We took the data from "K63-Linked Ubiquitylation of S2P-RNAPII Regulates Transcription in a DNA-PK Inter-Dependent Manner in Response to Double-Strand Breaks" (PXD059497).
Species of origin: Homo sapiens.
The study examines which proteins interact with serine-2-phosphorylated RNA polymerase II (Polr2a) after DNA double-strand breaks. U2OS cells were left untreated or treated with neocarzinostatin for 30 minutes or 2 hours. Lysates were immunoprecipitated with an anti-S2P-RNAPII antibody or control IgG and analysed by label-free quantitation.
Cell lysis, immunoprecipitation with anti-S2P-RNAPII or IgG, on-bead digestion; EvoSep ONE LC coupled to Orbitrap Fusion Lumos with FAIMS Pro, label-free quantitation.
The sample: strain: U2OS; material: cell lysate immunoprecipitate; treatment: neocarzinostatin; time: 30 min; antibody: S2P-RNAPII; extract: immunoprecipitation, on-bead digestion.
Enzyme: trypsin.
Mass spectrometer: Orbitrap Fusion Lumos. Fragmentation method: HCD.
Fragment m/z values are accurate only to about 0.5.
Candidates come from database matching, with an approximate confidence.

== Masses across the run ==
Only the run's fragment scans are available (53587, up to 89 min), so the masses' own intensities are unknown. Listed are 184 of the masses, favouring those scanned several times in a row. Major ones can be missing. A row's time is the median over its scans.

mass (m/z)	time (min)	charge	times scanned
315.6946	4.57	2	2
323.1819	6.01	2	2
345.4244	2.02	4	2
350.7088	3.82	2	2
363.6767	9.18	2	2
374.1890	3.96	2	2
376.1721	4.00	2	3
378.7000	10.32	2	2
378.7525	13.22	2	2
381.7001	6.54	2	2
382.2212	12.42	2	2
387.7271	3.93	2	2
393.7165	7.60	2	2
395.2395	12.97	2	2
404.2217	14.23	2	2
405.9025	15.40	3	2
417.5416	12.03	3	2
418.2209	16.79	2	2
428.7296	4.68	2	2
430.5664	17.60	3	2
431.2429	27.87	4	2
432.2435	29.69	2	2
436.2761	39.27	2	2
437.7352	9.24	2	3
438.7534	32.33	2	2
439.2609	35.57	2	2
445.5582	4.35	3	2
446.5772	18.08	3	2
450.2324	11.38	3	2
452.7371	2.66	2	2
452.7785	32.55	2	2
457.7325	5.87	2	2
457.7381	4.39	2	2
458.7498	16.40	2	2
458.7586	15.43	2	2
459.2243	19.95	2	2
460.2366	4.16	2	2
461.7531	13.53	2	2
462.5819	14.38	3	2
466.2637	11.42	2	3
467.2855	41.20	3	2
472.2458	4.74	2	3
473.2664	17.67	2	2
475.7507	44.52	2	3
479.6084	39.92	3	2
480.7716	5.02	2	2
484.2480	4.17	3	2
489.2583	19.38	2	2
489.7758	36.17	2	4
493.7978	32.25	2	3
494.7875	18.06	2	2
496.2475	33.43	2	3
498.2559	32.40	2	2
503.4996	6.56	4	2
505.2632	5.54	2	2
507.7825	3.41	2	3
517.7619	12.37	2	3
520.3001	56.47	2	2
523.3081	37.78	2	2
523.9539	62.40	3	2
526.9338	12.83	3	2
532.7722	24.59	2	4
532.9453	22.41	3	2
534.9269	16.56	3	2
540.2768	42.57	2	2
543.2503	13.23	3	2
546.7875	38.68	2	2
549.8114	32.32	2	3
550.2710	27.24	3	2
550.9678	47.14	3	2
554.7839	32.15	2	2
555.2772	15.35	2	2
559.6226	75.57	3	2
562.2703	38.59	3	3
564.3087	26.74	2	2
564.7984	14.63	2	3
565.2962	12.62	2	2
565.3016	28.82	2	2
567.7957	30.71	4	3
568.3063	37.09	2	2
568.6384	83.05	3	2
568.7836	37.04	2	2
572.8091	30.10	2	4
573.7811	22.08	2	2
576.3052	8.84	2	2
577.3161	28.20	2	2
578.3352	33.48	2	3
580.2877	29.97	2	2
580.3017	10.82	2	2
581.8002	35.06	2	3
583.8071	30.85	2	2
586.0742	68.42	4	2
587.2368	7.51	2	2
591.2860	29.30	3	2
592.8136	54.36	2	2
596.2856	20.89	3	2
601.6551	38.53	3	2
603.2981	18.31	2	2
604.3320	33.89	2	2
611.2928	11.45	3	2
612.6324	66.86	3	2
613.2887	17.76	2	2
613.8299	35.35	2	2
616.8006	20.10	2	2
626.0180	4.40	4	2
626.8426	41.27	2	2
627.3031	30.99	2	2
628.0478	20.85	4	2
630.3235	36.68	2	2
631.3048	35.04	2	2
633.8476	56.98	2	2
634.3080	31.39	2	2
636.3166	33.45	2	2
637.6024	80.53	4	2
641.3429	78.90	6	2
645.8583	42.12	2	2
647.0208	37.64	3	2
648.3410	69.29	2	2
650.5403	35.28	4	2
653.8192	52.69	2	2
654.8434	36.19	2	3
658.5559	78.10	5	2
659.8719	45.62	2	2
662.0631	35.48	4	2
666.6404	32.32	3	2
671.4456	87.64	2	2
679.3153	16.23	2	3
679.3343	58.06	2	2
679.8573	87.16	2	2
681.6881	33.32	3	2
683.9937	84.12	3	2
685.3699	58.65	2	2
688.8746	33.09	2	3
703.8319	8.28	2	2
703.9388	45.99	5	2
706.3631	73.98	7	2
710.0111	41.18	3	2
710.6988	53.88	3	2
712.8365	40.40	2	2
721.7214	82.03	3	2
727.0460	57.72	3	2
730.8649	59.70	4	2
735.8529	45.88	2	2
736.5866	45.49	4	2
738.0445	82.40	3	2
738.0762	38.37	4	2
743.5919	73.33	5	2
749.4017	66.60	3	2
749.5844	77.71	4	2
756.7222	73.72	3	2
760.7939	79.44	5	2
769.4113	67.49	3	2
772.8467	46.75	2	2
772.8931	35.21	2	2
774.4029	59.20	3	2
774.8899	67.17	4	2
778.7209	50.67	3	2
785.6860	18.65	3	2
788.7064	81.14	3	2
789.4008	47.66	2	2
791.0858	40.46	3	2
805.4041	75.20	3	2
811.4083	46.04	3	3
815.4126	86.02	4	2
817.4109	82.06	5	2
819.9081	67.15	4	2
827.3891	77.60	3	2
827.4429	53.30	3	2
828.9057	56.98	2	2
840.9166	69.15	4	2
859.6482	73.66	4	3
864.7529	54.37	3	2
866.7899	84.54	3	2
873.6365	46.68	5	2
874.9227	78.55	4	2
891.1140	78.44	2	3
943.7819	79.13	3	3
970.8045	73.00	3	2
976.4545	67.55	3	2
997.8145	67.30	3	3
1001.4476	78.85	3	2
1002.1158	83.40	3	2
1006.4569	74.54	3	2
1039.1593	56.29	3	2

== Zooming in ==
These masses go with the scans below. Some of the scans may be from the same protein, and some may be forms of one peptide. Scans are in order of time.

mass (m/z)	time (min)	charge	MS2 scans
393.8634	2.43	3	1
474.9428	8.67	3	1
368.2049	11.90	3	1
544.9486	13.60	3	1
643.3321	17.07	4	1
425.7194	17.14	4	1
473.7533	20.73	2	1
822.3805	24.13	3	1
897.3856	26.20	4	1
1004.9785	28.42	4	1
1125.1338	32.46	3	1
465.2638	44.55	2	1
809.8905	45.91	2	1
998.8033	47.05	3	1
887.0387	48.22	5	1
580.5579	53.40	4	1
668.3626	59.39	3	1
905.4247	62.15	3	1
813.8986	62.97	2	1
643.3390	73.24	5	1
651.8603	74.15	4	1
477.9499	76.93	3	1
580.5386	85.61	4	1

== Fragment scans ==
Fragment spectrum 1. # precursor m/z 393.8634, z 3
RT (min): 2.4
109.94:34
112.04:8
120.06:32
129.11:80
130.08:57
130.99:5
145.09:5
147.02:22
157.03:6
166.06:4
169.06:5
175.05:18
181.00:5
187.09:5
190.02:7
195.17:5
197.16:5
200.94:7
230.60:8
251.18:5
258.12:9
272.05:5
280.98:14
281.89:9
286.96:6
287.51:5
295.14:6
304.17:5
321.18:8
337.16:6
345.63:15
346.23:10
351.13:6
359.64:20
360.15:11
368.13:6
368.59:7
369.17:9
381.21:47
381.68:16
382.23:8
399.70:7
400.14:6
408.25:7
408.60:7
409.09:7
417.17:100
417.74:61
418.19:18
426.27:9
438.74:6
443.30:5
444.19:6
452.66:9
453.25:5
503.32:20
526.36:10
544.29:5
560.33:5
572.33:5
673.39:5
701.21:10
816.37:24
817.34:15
Interpretation: KESMPSLMEK, probability 0.85; else none of these, probability 0.15
Protein: GTP-binding protein Rit2 (RIT2, Q99578)
Peak labels: 129.11 (y1-H2O); 147.02 (y1); 258.12 (b2); 304.17 (y5^2); 452.66 (b8^2 or y8-H2O^2); 503.32 (y4-NH3); 526.36 (y9^2)

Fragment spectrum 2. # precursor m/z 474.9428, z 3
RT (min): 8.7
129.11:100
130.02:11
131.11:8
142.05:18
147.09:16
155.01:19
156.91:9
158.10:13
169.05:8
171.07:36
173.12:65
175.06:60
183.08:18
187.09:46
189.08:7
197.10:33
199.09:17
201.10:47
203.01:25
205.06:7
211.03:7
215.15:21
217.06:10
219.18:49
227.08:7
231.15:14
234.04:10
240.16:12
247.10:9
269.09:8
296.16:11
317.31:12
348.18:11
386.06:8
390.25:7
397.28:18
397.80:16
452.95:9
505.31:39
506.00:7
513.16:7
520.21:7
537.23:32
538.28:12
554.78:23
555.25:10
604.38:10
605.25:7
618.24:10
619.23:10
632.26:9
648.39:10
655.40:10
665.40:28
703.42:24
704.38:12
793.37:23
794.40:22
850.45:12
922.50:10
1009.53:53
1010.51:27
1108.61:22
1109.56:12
Interpretation: ITVVSEKQFSKR picked at isotope +1, probability 0.99
Protein: Ribosomal protein eL22-like (RPL22L1, Q6P5R6)
Peak labels: 158.10 (y1-NH3); 175.06 (y1); 187.09 (a2); 197.10 (b2-H2O); 215.15 (b2); 296.16 (b3-H2O); 390.25 (y3); 397.28 (y6^2); 505.31 (y8^2); 520.21 (y4-NH3); 537.23 (y4); 538.28 (y4 13C); 554.78 (y9^2); 604.38 (y10^2); 648.39 (y5-NH3); 665.40 (y5); 793.37 (y6); 922.50 (y7); 1009.53 (y8); 1010.51 (y8 13C); 1108.61 (y9); 1109.56 (y9 13C)

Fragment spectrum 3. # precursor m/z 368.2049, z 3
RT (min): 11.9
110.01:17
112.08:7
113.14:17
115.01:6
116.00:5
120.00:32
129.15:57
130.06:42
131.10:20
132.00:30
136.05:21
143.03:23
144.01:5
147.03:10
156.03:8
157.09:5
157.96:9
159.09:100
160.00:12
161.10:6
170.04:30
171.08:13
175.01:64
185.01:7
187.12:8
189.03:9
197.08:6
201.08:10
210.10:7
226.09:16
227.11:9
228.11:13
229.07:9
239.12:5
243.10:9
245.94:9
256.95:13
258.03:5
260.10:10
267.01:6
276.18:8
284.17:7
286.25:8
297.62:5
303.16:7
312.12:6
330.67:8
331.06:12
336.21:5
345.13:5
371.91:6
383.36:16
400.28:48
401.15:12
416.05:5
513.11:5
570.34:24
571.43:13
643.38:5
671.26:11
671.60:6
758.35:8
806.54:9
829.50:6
Interpretation: GTWSTGLPKR, probability 0.99
Protein: Polyglutamine-binding protein 1 (PQBP1, O60828)
Peak labels: 175.01 (y1); 267.01 (b5^2); 303.16 (y2); 336.21 (y6^2); 345.13 (b3); 400.28 (y3); 401.15 (y3 13C); 570.34 (y5); 671.26 (y6); 758.35 (y7)

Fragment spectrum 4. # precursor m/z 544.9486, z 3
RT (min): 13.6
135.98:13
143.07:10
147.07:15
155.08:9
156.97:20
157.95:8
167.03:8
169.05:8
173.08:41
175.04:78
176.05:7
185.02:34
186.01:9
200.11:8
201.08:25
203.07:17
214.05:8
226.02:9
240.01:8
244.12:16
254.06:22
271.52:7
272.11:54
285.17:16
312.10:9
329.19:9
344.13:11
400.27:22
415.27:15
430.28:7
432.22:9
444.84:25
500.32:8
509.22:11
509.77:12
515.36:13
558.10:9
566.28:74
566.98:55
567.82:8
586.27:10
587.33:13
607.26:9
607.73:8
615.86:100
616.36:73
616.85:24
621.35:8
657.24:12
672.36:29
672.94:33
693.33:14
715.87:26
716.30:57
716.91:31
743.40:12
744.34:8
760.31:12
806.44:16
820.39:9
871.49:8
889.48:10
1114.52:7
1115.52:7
Interpretation: DSSLVNEQSQITRR, probability 0.99
Protein: Transcription termination factor 1 (TTF1, Q15361)
Peak labels: 175.04 (y1); 185.02 (b2-H2O); 203.07 (b2); 272.11 (b3-H2O); 415.27 (y3-NH3); 432.22 (y3); 444.84 (y7^2); 509.77 (y8^2); 566.28 (y9^2); 615.86 (y10^2); 672.36 (y11^2); 716.30 (y12^2); 743.40 (y6-NH3); 760.31 (y6); 1114.52 (y9-NH3)

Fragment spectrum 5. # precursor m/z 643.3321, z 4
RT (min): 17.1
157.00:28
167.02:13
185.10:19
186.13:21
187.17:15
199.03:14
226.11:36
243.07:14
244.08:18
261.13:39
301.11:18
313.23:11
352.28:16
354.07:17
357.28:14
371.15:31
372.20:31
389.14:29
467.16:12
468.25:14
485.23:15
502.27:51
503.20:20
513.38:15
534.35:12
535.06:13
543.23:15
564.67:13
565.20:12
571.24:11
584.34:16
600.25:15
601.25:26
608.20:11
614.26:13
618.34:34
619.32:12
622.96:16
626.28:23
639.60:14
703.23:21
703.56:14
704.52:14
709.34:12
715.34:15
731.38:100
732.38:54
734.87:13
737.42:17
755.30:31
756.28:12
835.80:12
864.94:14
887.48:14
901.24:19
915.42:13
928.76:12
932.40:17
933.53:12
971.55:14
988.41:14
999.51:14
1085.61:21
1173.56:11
Interpretation: TGRESSLPSKEALEPSGENVIQNK, probability 0.99
Protein: Erlin-1 (ERLIN1, O75477)
Peak labels: 244.08 (y2-NH3); 261.13 (y2); 371.15 (y3-H2O); 389.14 (y3); 485.23 (y4-NH3); 502.27 (y4); 503.20 (y4 13C); 543.23 (y10^2); 584.34 (y5-NH3); 600.25 (b6-H2O); 601.25 (y5); 618.34 (b6); 619.32 (b6 13C); 715.34 (y6); 731.38 (b7); 732.38 (b7 13C); 835.80 (b16^2); 887.48 (a9); 915.42 (b9); 928.76 (b18^2); 971.55 (y9-NH3); 988.41 (y9); 1085.61 (y10)

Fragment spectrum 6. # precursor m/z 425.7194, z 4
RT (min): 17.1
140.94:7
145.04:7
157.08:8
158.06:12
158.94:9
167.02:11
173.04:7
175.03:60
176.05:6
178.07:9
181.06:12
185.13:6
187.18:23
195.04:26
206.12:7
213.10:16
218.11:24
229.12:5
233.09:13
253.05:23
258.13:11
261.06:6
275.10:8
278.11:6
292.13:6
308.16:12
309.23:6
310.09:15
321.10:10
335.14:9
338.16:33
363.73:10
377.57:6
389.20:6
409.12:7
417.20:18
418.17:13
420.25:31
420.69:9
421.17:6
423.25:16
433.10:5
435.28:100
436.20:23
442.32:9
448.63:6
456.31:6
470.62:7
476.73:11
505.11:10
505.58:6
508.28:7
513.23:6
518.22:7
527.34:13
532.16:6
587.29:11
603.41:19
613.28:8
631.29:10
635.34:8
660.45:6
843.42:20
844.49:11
Interpretation: LGHDPYRLTPDPYR, probability 0.99
Protein: Protein SON (SON, P18583)
Peak labels: 157.08 (y1-H2O); 158.06 (y1-NH3); 175.03 (y1); 218.11 (y3^2); 308.16 (b3); 321.10 (y2-NH3); 338.16 (y2); 420.25 (b7^2); 423.25 (b4); 435.28 (y3); 436.20 (y3 13C); 476.73 (b8^2); 527.34 (b9^2); 532.16 (y4-H2O)

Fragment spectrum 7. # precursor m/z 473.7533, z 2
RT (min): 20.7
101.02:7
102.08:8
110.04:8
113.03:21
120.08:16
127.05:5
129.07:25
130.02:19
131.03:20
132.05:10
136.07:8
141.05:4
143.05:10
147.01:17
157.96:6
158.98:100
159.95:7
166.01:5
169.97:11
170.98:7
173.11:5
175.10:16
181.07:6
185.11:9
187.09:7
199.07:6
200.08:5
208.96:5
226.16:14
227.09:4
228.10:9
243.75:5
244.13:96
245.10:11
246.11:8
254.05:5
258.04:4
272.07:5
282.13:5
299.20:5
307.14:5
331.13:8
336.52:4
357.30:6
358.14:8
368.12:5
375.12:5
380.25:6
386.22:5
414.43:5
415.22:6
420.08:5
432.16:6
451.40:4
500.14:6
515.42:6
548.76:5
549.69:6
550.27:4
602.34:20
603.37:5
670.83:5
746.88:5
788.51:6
Relative to scan 3, the neutral mass is about 156.10 Da lighter. Shifted by that mass: that scan's y2 to 147.01 (y1 here), y3 to 244.13 (y2 here), y7 to 602.34 (y6 here).
Interpretation: GTWSTGLPK, probability 0.99
Protein: Polyglutamine-binding protein 1 (PQBP1, O60828)
Peak labels: 129.07 (y1-H2O); 131.03 (a2); 141.05 (b2-H2O); 147.01 (y1); 226.16 (y2-H2O); 244.13 (y2); 357.30 (y3); 432.16 (b4); 602.34 (y6); 603.37 (y6 13C); 788.51 (y7)

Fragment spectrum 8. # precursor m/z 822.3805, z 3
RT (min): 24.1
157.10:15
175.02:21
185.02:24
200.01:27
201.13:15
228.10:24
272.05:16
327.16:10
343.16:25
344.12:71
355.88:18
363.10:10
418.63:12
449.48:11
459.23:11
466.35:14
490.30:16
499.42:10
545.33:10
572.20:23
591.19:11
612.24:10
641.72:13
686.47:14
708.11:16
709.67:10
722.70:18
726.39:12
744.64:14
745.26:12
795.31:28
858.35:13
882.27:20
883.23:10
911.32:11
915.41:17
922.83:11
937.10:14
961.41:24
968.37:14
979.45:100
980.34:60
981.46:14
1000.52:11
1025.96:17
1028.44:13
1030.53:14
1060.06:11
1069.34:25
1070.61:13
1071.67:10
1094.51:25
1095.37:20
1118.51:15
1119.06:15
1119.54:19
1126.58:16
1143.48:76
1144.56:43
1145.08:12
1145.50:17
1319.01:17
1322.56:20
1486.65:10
Interpretation: AVSRKDEELDPMDPSSYSDAPR, probability 0.99
Protein: Polyglutamine-binding protein 1 (PQBP1, O60828)
Peak labels: 157.10 (y1-H2O); 175.02 (y1); 272.05 (y2); 343.16 (y3); 545.33 (y5); 572.20 (b10^2); 686.47 (b12^2); 795.31 (y7); 882.27 (y8); 883.23 (y8 13C); 915.41 (b8); 961.41 (y9-H2O or b17^2); 979.45 (y9); 980.34 (y9 13C); 1000.52 (a9); 1028.44 (b9); 1094.51 (y10); 1095.37 (y10 13C); 1126.58 (b10-NH3); 1143.48 (b10); 1144.56 (b10 13C); 1322.56 (y12); 1486.65 (b13)

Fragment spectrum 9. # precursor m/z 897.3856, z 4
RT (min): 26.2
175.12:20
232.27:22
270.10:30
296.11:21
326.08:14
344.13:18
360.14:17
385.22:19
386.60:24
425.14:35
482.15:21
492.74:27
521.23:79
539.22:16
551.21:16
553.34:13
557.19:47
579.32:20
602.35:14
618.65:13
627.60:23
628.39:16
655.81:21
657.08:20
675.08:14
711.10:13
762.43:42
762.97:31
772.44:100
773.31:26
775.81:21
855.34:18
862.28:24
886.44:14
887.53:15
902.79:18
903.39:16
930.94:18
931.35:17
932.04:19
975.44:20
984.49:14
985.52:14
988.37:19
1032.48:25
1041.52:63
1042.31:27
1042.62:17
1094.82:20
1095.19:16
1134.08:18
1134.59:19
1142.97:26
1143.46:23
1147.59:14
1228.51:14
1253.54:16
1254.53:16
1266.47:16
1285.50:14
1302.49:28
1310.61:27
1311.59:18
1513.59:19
Interpretation: GGGGDMAEPSEAGDAPPDDGPPGELGPDGPDGPEEKGR, probability 0.90
Protein: U1 small nuclear ribonucleoprotein 70 kDa (SNRNP70, P08621)
Peak labels: 175.12 (y1); 232.27 (y2); 326.08 (b5-H2O); 344.13 (b5); 360.14 (y3); 492.74 (y9^2); 521.23 (y10^2); 655.81 (y13^2); 762.43 (y23^3); 772.44 (y7); 773.31 (y7 13C); 887.53 (y8); 930.94 (y19^2); 932.04 (b21-H2O^2); 984.49 (y9); 988.37 (b11); 1041.52 (y10); 1094.82 (y22^2); 1134.08 (y23-H2O^2); 1142.97 (y23^2); 1253.54 (y12); 1302.49 (b15); 1310.61 (y13); 1311.59 (y13 13C)

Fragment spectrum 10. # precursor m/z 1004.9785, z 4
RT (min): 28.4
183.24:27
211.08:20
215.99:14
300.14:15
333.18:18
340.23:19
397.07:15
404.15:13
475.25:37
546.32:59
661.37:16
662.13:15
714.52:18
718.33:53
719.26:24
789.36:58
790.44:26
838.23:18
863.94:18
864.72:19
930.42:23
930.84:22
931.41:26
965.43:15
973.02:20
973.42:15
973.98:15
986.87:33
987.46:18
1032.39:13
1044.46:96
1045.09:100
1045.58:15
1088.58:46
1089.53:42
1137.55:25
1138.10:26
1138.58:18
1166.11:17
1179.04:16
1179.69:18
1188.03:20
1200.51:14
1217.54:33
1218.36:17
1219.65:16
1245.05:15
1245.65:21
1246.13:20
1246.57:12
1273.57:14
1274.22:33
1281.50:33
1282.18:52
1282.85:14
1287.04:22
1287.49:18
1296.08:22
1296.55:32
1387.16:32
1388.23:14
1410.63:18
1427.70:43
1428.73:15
Interpretation: FREIQQELSSGRNEGQLN[Deamidated]GETNTPIEGNQAGDAAASAR, probability 0.50; else FREIQQELSSGRN[Deamidated]EGQLNGETNTPIEGNQAGDAAASAR, probability 0.20; else FREIQ[Deamidated]QELSSGRNEGQLNGETNTPIEGNQAGDAAASAR, probability 0.10; else FREIQQ[Deamidated]ELSSGRNEGQLNGETNTPIEGNQAGDAAASAR, probability 0.10; else none of these, probability 0.10
Same sequence; the site is what is uncertain.
Protein: Protein SON (SON, P18583)
Peak labels (best match): 333.18 (y3); 404.15 (y4); 475.25 (y5); 546.32 (y6 or b4); 661.37 (y7); 714.52 (y15^2); 718.33 (y8); 719.26 (y8 13C); 789.36 (y9); 790.44 (y9 13C); 930.42 (b16^2); 931.41 (b7); 965.43 (y20^2); 986.87 (b17^2); 1044.46 (b8 or b18^2); 1088.58 (y12); 1137.55 (b20^2); 1179.04 (b21-H2O^2); 1188.03 (b21^2); 1200.51 (y13-NH3 or b10-H2O); 1217.54 (y13); 1218.36 (y13 13C); 1245.05 (b22^2); 1296.08 (b23^2); 1410.63 (y15-NH3); 1427.70 (y15); 1428.73 (y15 13C)

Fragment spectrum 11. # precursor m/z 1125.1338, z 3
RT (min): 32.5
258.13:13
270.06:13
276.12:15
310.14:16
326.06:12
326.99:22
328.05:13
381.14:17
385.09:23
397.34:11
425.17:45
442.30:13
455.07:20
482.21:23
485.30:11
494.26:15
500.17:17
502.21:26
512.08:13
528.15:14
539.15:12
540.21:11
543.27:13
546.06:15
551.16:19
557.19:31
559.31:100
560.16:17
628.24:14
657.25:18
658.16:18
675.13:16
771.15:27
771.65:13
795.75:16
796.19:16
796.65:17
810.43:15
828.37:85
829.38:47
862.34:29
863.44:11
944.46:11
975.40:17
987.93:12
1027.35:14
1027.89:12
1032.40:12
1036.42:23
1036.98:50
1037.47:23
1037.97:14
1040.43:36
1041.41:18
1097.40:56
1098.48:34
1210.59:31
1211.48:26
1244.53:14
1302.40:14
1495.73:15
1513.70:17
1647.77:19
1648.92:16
Compared with scan 9, the neutral mass is about 213.13 Da lighter. The peaks in common include that scan's b15. Shifted by that mass, divided by the ion's charge: scan 9's y7 to 559.31 (y5 here), y10 to 828.37 (y8 here), y12 to 1040.43 (y10 here), y13 to 1097.40 (y11 here), y22^2 to 987.93 (y20^2 here).
Interpretation: GGGGDMAEPSEAGDAPPDDGPPGELGPDGPDGPEEK, probability 0.90
Protein: U1 small nuclear ribonucleoprotein 70 kDa (SNRNP70, P08621)
Peak labels: 258.13 (y2-H2O); 276.12 (y2); 326.06 (b5-H2O); 502.21 (y4); 528.15 (b7-H2O); 546.06 (b7); 559.31 (y5); 560.16 (y5 13C); 657.25 (b8-H2O or y6-NH3); 675.13 (b8); 810.43 (y8-H2O); 828.37 (y8); 829.38 (y8 13C); 987.93 (y20^2); 1036.42 (y21^2); 1040.43 (y10); 1097.40 (y11); 1098.48 (y11 13C); 1210.59 (y12); 1211.48 (y12 13C); 1302.40 (b15); 1647.77 (y17); 1648.92 (y17 13C)

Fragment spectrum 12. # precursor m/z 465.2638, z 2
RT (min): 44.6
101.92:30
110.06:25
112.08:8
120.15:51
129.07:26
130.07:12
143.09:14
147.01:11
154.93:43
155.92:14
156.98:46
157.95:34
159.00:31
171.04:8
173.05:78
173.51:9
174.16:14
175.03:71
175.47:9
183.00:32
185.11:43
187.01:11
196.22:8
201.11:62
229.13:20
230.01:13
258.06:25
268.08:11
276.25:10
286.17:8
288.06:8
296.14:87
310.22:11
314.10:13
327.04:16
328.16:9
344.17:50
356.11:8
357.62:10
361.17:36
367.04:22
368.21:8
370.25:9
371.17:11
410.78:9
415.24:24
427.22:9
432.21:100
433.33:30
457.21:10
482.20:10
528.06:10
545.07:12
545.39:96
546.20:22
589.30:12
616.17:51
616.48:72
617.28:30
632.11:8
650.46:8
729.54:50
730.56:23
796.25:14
Interpretation: EALALAWR, probability 0.99
Protein: snRNA-activating protein complex subunit 1 (SNAPC1, Q16533)
Peak labels: 101.92 (a1); 173.05 (a2); 175.03 (y1); 183.00 (b2-H2O); 201.11 (b2); 286.17 (a3); 296.14 (b3-H2O); 314.10 (b3); 361.17 (y2); 415.24 (y3-NH3); 432.21 (y3); 433.33 (y3 13C); 545.39 (y4); 546.20 (y4 13C); 616.48 (y5); 617.28 (y5 13C); 729.54 (y6); 730.56 (y6 13C)

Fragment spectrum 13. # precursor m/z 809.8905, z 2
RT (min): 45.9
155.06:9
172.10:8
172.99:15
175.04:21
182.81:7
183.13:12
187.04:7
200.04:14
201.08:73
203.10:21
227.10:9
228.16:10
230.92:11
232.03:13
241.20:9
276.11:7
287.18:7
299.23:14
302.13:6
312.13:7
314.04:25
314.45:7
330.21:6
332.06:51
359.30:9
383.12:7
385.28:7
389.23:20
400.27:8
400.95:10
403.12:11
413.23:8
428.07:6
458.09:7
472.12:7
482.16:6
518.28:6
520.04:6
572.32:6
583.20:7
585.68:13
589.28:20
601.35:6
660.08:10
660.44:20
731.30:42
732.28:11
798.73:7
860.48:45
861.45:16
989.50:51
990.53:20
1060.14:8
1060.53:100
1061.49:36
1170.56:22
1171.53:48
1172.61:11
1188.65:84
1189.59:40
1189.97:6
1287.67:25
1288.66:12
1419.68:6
Interpretation: EAMVQAEEAAAEITR, probability 0.99
Protein: Nucleolar protein 56 (NOP56, O00567)
Peak labels: 172.99 (a2); 175.04 (y1); 183.13 (b2-H2O); 201.08 (b2); 276.11 (y2); 314.04 (b3-H2O); 332.06 (b3); 389.23 (y3); 403.12 (a4); 413.23 (b4-H2O); 518.28 (y4); 572.32 (y5-NH3); 589.28 (y5); 660.44 (y6); 731.30 (y7); 732.28 (y7 13C); 860.48 (y8); 861.45 (y8 13C); 989.50 (y9); 990.53 (y9 13C); 1060.53 (y10); 1061.49 (y10 13C); 1170.56 (y11-H2O); 1171.53 (y11-NH3); 1172.61 (y11-NH3 13C); 1188.65 (y11); 1189.59 (y11 13C); 1287.67 (y12); 1288.66 (y12 13C)

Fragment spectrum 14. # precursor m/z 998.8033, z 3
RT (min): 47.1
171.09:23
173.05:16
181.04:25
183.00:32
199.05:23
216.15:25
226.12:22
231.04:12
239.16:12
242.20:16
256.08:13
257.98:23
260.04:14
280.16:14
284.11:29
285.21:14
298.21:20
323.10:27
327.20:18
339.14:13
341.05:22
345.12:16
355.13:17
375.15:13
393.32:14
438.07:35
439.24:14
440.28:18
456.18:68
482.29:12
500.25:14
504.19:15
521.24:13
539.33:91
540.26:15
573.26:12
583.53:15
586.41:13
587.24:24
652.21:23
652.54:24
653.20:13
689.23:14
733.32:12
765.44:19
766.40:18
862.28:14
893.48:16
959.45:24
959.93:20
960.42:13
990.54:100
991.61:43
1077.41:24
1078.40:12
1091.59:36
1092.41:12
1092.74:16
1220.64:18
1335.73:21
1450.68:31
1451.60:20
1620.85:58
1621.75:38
Interpretation: EAGTDMQESQPTVGLDDETPQLLGPTHK, probability 0.99
Protein: Transcription termination factor 1 (TTF1, Q15361)
Peak labels: 173.05 (a2); 183.00 (b2-H2O); 257.98 (b3); 284.11 (y2); 341.05 (b4-H2O); 456.18 (b5-H2O); 482.29 (y4); 521.24 (y5-H2O); 539.33 (y5); 540.26 (y5 13C); 587.24 (b6-H2O); 652.54 (y6); 733.32 (b7); 765.44 (y7); 862.28 (b8); 893.48 (y8); 959.45 (y18^2); 990.54 (y9); 991.61 (y9 13C); 1077.41 (b10); 1078.40 (b10 13C); 1091.59 (y10); 1092.41 (y10 13C); 1220.64 (y11); 1335.73 (y12); 1450.68 (y13); 1451.60 (y13 13C); 1620.85 (y15); 1621.75 (y15 13C)

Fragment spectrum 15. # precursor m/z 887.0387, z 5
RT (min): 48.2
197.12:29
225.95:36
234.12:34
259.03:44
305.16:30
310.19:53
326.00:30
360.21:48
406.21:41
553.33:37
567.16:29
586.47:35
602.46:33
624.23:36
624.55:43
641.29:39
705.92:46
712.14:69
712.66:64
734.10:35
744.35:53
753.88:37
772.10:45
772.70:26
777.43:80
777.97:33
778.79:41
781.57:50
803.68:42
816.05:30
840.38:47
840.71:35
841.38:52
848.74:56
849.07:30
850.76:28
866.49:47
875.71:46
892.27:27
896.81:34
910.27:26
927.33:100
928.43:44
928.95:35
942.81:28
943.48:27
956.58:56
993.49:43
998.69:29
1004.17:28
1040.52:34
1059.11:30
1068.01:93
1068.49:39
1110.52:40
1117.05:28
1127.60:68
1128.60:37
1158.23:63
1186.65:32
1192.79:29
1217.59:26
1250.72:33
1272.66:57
Interpretation: NKGNVQNIHKEDKPLSLSMPVITEEEENESLSGTEFTASK picked at isotope +1, probability 0.85; else none of these, probability 0.15
Protein: snRNA-activating protein complex subunit 1 (SNAPC1, Q16533)
Peak labels: 234.12 (y2); 305.16 (y3); 406.21 (y4); 553.33 (y5); 567.16 (b10^2); 641.29 (b6); 840.38 (y8); 849.07 (b23^3); 910.27 (y9-NH3); 927.33 (y9); 928.43 (y9 13C); 1040.52 (y10); 1059.11 (b28^3); 1127.60 (y11); 1128.60 (y11 13C); 1272.66 (b23^2)

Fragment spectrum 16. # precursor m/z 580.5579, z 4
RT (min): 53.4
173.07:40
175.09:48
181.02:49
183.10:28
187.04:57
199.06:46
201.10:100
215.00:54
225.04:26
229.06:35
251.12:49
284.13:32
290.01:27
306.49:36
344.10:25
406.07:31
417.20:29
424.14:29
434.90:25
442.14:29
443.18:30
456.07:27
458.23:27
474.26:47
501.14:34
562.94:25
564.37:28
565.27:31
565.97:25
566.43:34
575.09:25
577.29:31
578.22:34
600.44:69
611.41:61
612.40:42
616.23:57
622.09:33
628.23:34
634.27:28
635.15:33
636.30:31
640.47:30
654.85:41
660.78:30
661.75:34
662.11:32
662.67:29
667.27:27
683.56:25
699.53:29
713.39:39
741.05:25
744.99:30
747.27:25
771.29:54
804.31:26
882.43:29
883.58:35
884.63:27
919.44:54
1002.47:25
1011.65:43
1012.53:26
Interpretation: VEEC[Carbamidomethyl]KTHLPTIESAIHSVLR, probability 0.99
Protein: Isoform 4 of Inhibitor of nuclear factor kappa-B kinase-interacting protein (IKBIP, Q70UQ0-4)
Peak labels: 175.09 (y1); 201.10 (a2); 229.06 (b2); 474.26 (y4); 562.94 (y10^2); 611.41 (y5); 628.23 (b5-H2O); 654.85 (b11^2 or y17^3); 661.75 (y12^2); 741.05 (y19^3); 747.27 (b6); 882.43 (y8); 1011.65 (y9); 1012.53 (y9 13C)

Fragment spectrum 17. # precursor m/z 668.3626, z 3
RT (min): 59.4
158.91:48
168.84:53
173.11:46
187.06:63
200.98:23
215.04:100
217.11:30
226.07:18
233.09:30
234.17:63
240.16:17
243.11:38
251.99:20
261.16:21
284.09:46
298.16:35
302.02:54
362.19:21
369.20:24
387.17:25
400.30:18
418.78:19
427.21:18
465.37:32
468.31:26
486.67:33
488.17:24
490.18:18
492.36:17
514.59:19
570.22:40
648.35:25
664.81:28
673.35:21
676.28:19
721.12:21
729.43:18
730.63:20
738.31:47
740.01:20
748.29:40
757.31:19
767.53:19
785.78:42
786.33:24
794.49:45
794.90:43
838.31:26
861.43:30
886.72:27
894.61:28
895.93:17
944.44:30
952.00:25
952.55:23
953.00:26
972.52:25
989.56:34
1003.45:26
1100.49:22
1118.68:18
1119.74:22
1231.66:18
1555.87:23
Interpretation: VDSLLENLEKIEKEQSK picked at isotope +1, probability 0.90
Protein: Heterogeneous nuclear ribonucleoproteins C1/C2 (HNRNPC, P07910) (or a close relative)
Peak labels: 187.06 (a2); 215.04 (b2); 217.11 (y2-NH3); 234.17 (y2); 284.09 (b3-H2O); 302.02 (b3); 362.19 (y3); 387.17 (a4); 492.36 (y12^3); 664.81 (y11-NH3^2 or y11-H2O^2); 673.35 (y11^2); 738.31 (y12^2); 748.29 (y6); 794.49 (y13^2); 861.43 (y7); 894.61 (y15^2); 952.00 (y16^2); 972.52 (y8-NH3); 989.56 (y8); 1118.68 (y9); 1231.66 (y10)

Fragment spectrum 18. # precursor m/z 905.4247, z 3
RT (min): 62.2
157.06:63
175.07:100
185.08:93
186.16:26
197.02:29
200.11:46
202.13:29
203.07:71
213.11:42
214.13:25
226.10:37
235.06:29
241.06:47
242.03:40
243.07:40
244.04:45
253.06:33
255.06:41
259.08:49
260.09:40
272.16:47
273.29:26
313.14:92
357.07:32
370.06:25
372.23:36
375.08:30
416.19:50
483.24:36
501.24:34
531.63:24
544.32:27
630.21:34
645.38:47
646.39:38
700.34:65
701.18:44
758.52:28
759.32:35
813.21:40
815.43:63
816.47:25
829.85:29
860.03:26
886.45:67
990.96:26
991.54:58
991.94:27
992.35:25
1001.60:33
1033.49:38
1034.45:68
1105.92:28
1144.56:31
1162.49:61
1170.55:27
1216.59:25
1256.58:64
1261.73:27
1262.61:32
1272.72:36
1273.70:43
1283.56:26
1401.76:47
Interpretation: MAGDETQ[Deamidated]PTRFAFVEFADQNSVPR, probability 0.50; else MAGDETQPTRFAFVEFADQNSVPR picked at isotope +1, probability 0.20; else none of these, probability 0.30
Protein: Splicing regulatory glutamine/lysine-rich protein 1 (SREK1, Q8WXA9), if the peptide is right
Peak labels (best match): 157.06 (y1-H2O); 175.07 (y1); 185.08 (b2-H2O); 203.07 (b2); 272.16 (y2); 357.07 (b4-H2O); 375.08 (b4); 700.34 (y6); 815.43 (y7); 816.47 (y7 13C); 886.45 (y8); 990.96 (y17^2); 1033.49 (y9); 1105.92 (y19^2); 1162.49 (y10); 1170.55 (y20^2); 1256.58 (y22^2); 1261.73 (y11 or b23-H2O^2); 1283.56 (y23-NH3^2 or y23-H2O^2)

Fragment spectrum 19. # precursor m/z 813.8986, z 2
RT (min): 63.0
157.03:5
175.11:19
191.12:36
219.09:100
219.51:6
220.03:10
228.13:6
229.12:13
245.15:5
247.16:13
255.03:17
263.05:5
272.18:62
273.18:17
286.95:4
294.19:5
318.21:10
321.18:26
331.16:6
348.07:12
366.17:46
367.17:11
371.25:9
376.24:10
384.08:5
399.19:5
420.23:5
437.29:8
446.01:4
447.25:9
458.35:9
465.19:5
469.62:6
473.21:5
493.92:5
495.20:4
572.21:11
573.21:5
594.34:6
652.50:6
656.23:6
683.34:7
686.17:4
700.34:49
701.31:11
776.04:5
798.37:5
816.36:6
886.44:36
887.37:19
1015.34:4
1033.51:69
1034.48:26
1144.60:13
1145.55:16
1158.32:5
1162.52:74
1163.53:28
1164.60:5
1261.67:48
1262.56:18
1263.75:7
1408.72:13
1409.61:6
Interpretation: FAFVEFADQNSVPR, probability 0.99
Protein: Splicing regulatory glutamine/lysine-rich protein 1 (SREK1, Q8WXA9)
Peak labels: 157.03 (y1-H2O); 175.11 (y1); 191.12 (a2); 219.09 (b2); 272.18 (y2); 348.07 (b3-H2O); 366.17 (b3); 367.17 (b3 13C); 371.25 (y3); 399.19 (y7-H2O^2); 437.29 (a4); 447.25 (b4-H2O); 458.35 (y4); 465.19 (b4); 572.21 (y5); 573.21 (y5 13C); 594.34 (b5); 683.34 (y6-NH3); 700.34 (y6); 701.31 (y6 13C); 798.37 (y7-NH3); 886.44 (y8); 887.37 (y8 13C); 1033.51 (y9); 1034.48 (y9 13C); 1144.60 (y10-H2O); 1145.55 (y10-NH3); 1162.52 (y10); 1163.53 (y10 13C); 1261.67 (y11); 1262.56 (y11 13C); 1408.72 (y12); 1409.61 (y12 13C)

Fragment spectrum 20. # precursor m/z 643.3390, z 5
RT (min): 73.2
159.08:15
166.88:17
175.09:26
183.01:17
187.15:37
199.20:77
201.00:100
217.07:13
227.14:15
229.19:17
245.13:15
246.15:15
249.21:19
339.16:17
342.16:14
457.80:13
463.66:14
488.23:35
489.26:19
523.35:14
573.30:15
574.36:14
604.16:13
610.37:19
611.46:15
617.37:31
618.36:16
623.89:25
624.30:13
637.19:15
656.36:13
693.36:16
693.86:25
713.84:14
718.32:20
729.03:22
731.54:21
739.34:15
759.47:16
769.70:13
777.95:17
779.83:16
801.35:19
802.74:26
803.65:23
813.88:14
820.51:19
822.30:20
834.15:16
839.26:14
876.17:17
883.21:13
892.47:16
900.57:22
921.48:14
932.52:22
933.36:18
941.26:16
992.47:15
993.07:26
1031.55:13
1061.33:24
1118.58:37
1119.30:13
Interpretation: LLDIDETEYHADGGKVPIKWMALESILR, probability 0.99
Protein: Receptor tyrosine-protein kinase erbB-2 (ERBB2, P04626)
Peak labels: 159.08 (W immonium); 175.09 (y1); 199.20 (a2); 227.14 (b2); 342.16 (b3); 488.23 (y4); 617.37 (y5); 618.36 (y5 13C); 623.89 (y10^2); 729.03 (y12^2); 801.35 (y7); 820.51 (b15-H2O^2); 932.52 (y8); 992.47 (y18^2); 1061.33 (y19^2); 1118.58 (y9)

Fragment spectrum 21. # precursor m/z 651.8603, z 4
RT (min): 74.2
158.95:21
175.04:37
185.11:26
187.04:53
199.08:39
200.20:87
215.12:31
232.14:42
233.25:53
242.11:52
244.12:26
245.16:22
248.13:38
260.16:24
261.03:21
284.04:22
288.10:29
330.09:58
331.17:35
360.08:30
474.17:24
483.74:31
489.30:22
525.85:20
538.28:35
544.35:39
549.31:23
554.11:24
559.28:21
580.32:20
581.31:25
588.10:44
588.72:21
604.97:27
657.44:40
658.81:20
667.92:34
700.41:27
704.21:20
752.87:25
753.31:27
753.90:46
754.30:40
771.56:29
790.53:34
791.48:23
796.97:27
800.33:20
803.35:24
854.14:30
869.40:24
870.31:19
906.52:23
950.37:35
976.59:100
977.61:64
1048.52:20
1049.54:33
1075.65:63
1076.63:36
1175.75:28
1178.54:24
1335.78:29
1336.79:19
Interpretation: SKTGLGLLQDSGLC[Carbamidomethyl]VVADKLNFIR, probability 0.99
Protein: DNA-directed RNA polymerase I subunit RPA2 (POLR1B, Q9H9Y6)
Peak labels: 175.04 (y1); 244.12 (b5^2); 288.10 (y2); 544.35 (b6); 549.31 (y4); 588.10 (y10^2); 657.44 (b7); 667.92 (y11^2); 753.31 (y13^2); 790.53 (y6); 791.48 (y6 13C); 854.14 (y15^2); 976.59 (y8); 977.61 (y8 13C); 1075.65 (y9); 1076.63 (y9 13C)

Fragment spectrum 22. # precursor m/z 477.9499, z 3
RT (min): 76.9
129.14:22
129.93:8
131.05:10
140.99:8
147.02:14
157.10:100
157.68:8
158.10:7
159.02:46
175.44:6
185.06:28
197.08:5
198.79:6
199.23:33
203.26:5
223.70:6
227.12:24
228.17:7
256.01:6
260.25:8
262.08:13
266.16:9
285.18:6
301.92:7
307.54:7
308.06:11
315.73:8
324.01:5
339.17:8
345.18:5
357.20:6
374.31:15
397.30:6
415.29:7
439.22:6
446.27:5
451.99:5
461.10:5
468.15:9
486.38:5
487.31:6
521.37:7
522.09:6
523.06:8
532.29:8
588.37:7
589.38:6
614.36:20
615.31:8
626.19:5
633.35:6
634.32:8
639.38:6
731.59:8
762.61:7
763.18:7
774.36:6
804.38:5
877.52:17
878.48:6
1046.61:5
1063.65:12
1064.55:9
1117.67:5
Interpretation: ALALWDKLFNLK, probability 0.99
Protein: Nesprin-2 (SYNE2, Q8WXH0)
Peak labels: 129.14 (y1-H2O); 131.05 (y2^2); 147.02 (y1); 157.10 (a2); 159.02 (W immonium); 185.06 (b2); 260.25 (y2); 357.20 (y3-NH3); 374.31 (y3); 439.22 (y7^2); 521.37 (y4); 532.29 (y8^2); 762.61 (y6); 877.52 (y7); 878.48 (y7 13C); 1063.65 (y8); 1064.55 (y8 13C)

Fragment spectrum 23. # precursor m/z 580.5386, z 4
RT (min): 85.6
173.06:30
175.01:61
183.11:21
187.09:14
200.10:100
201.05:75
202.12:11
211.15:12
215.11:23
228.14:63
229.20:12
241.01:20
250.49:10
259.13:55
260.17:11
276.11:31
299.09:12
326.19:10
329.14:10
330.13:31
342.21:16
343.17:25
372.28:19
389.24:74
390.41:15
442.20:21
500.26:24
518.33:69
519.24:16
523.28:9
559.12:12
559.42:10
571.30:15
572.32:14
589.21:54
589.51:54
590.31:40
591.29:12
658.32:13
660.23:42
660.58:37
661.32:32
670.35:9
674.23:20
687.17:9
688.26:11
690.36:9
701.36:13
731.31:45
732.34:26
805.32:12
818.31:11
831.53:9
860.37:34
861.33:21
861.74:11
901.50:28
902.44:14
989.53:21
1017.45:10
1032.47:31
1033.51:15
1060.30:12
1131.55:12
Against scan 13, this peptide measures about 700.36 Da heavier. The peaks in common include scan 13's y2, y3, y4, y5, y6, y7, y8 and y9. Moved by the same mass: scan 13's b3 to 1032.47 (b9 here).
Interpretation: NLDVMKEAMVQAEEAAAEITR, probability 0.99
Protein: Nucleolar protein 56 (NOP56, O00567)
Peak labels: 175.01 (y1); 200.10 (a2); 211.15 (b2-NH3); 228.14 (b2); 276.11 (y2); 326.19 (b3-NH3); 343.17 (b3); 372.28 (y3-NH3); 389.24 (y3); 390.41 (y3 13C); 442.20 (b4); 500.26 (y4-H2O); 518.33 (y4); 519.24 (y4 13C); 571.30 (y5-H2O); 589.51 (y5); 660.23 (y6); 701.36 (b6); 731.31 (y7); 732.34 (y7 13C); 860.37 (y8); 861.33 (y8 13C); 901.50 (b8 or b17^2); 989.53 (y9); 1032.47 (b9); 1033.51 (b9 13C); 1131.55 (b10)

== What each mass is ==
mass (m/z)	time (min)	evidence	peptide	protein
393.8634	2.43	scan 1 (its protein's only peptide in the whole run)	KESMPSLMEK	RIT2 (rests on one peptide)
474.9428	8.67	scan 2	ITVVSEKQFSKR picked at isotope +1	RPL22L1
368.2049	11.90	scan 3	GTWSTGLPKR	PQBP1
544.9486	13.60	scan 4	DSSLVNEQSQITRR	TTF1
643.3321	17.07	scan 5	TGRESSLPSKEALEPSGENVIQNK	ERLIN1
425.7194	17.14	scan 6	LGHDPYRLTPDPYR	SON
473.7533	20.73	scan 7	GTWSTGLPK	PQBP1
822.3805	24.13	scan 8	AVSRKDEELDPMDPSSYSDAPR	PQBP1
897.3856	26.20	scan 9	GGGGDMAEPSEAGDAPPDDGPPGELGPDGPDGPEEKGR	SNRNP70
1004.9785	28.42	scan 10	FREIQQELSSGRNEGQLN[Deamidated]GETNTPIEGNQAGDAAASAR (site uncertain)	SON
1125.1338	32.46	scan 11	GGGGDMAEPSEAGDAPPDDGPPGELGPDGPDGPEEK	SNRNP70
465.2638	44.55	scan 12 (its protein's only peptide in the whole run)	EALALAWR	SNAPC1 (rests on one peptide)
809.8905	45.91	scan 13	EAMVQAEEAAAEITR	NOP56
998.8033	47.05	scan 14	EAGTDMQESQPTVGLDDETPQLLGPTHK	TTF1
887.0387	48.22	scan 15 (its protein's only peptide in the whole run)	NKGNVQNIHKEDKPLSLSMPVITEEEENESLSGTEFTASK picked at isotope +1	SNAPC1 (rests on one peptide)
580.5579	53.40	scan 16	VEEC[Carbamidomethyl]KTHLPTIESAIHSVLR	IKBIP
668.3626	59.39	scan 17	VDSLLENLEKIEKEQSK picked at isotope +1	HNRNPC (or a close relative)
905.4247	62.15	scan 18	MAGDETQ[Deamidated]PTRFAFVEFADQNSVPR (uncertain)	SREK1, if the peptide is right
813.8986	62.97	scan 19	FAFVEFADQNSVPR	SREK1
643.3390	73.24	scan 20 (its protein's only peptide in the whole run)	LLDIDETEYHADGGKVPIKWMALESILR	ERBB2 (rests on one peptide)
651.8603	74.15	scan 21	SKTGLGLLQDSGLC[Carbamidomethyl]VVADKLNFIR	POLR1B
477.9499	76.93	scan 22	ALALWDKLFNLK	SYNE2
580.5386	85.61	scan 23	NLDVMKEAMVQAEEAAAEITR	NOP56

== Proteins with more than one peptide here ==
- Scans 3, 7 and 8: 3 peptides of Polyglutamine-binding protein 1 (PQBP1, O60828). These scans cover residues 193-224 of its 265 residues.
- Scans 4 and 14: 2 peptides of Transcription termination factor 1 (TTF1, Q15361). These scans cover residues 39-52 and 245-272 of its 905 residues.
- Scans 6 and 10: 2 peptides of Protein SON (SON, P18583). These scans cover residues 17-54 and 951-964 of its 2426 residues.
- Scans 9 and 11: 2 peptides of U1 small nuclear ribonucleoprotein 70 kDa (SNRNP70, P08621). These scans cover residues 311-348 of its 437 residues.
- Scans 12 and 15: 2 peptides of snRNA-activating protein complex subunit 1 (SNAPC1, Q16533). These scans cover residues 57-64 and 324-363 of its 368 residues.
- Scans 13 and 23: 2 peptides of Nucleolar protein 56 (NOP56, O00567). These scans cover residues 417-437 of its 594 residues.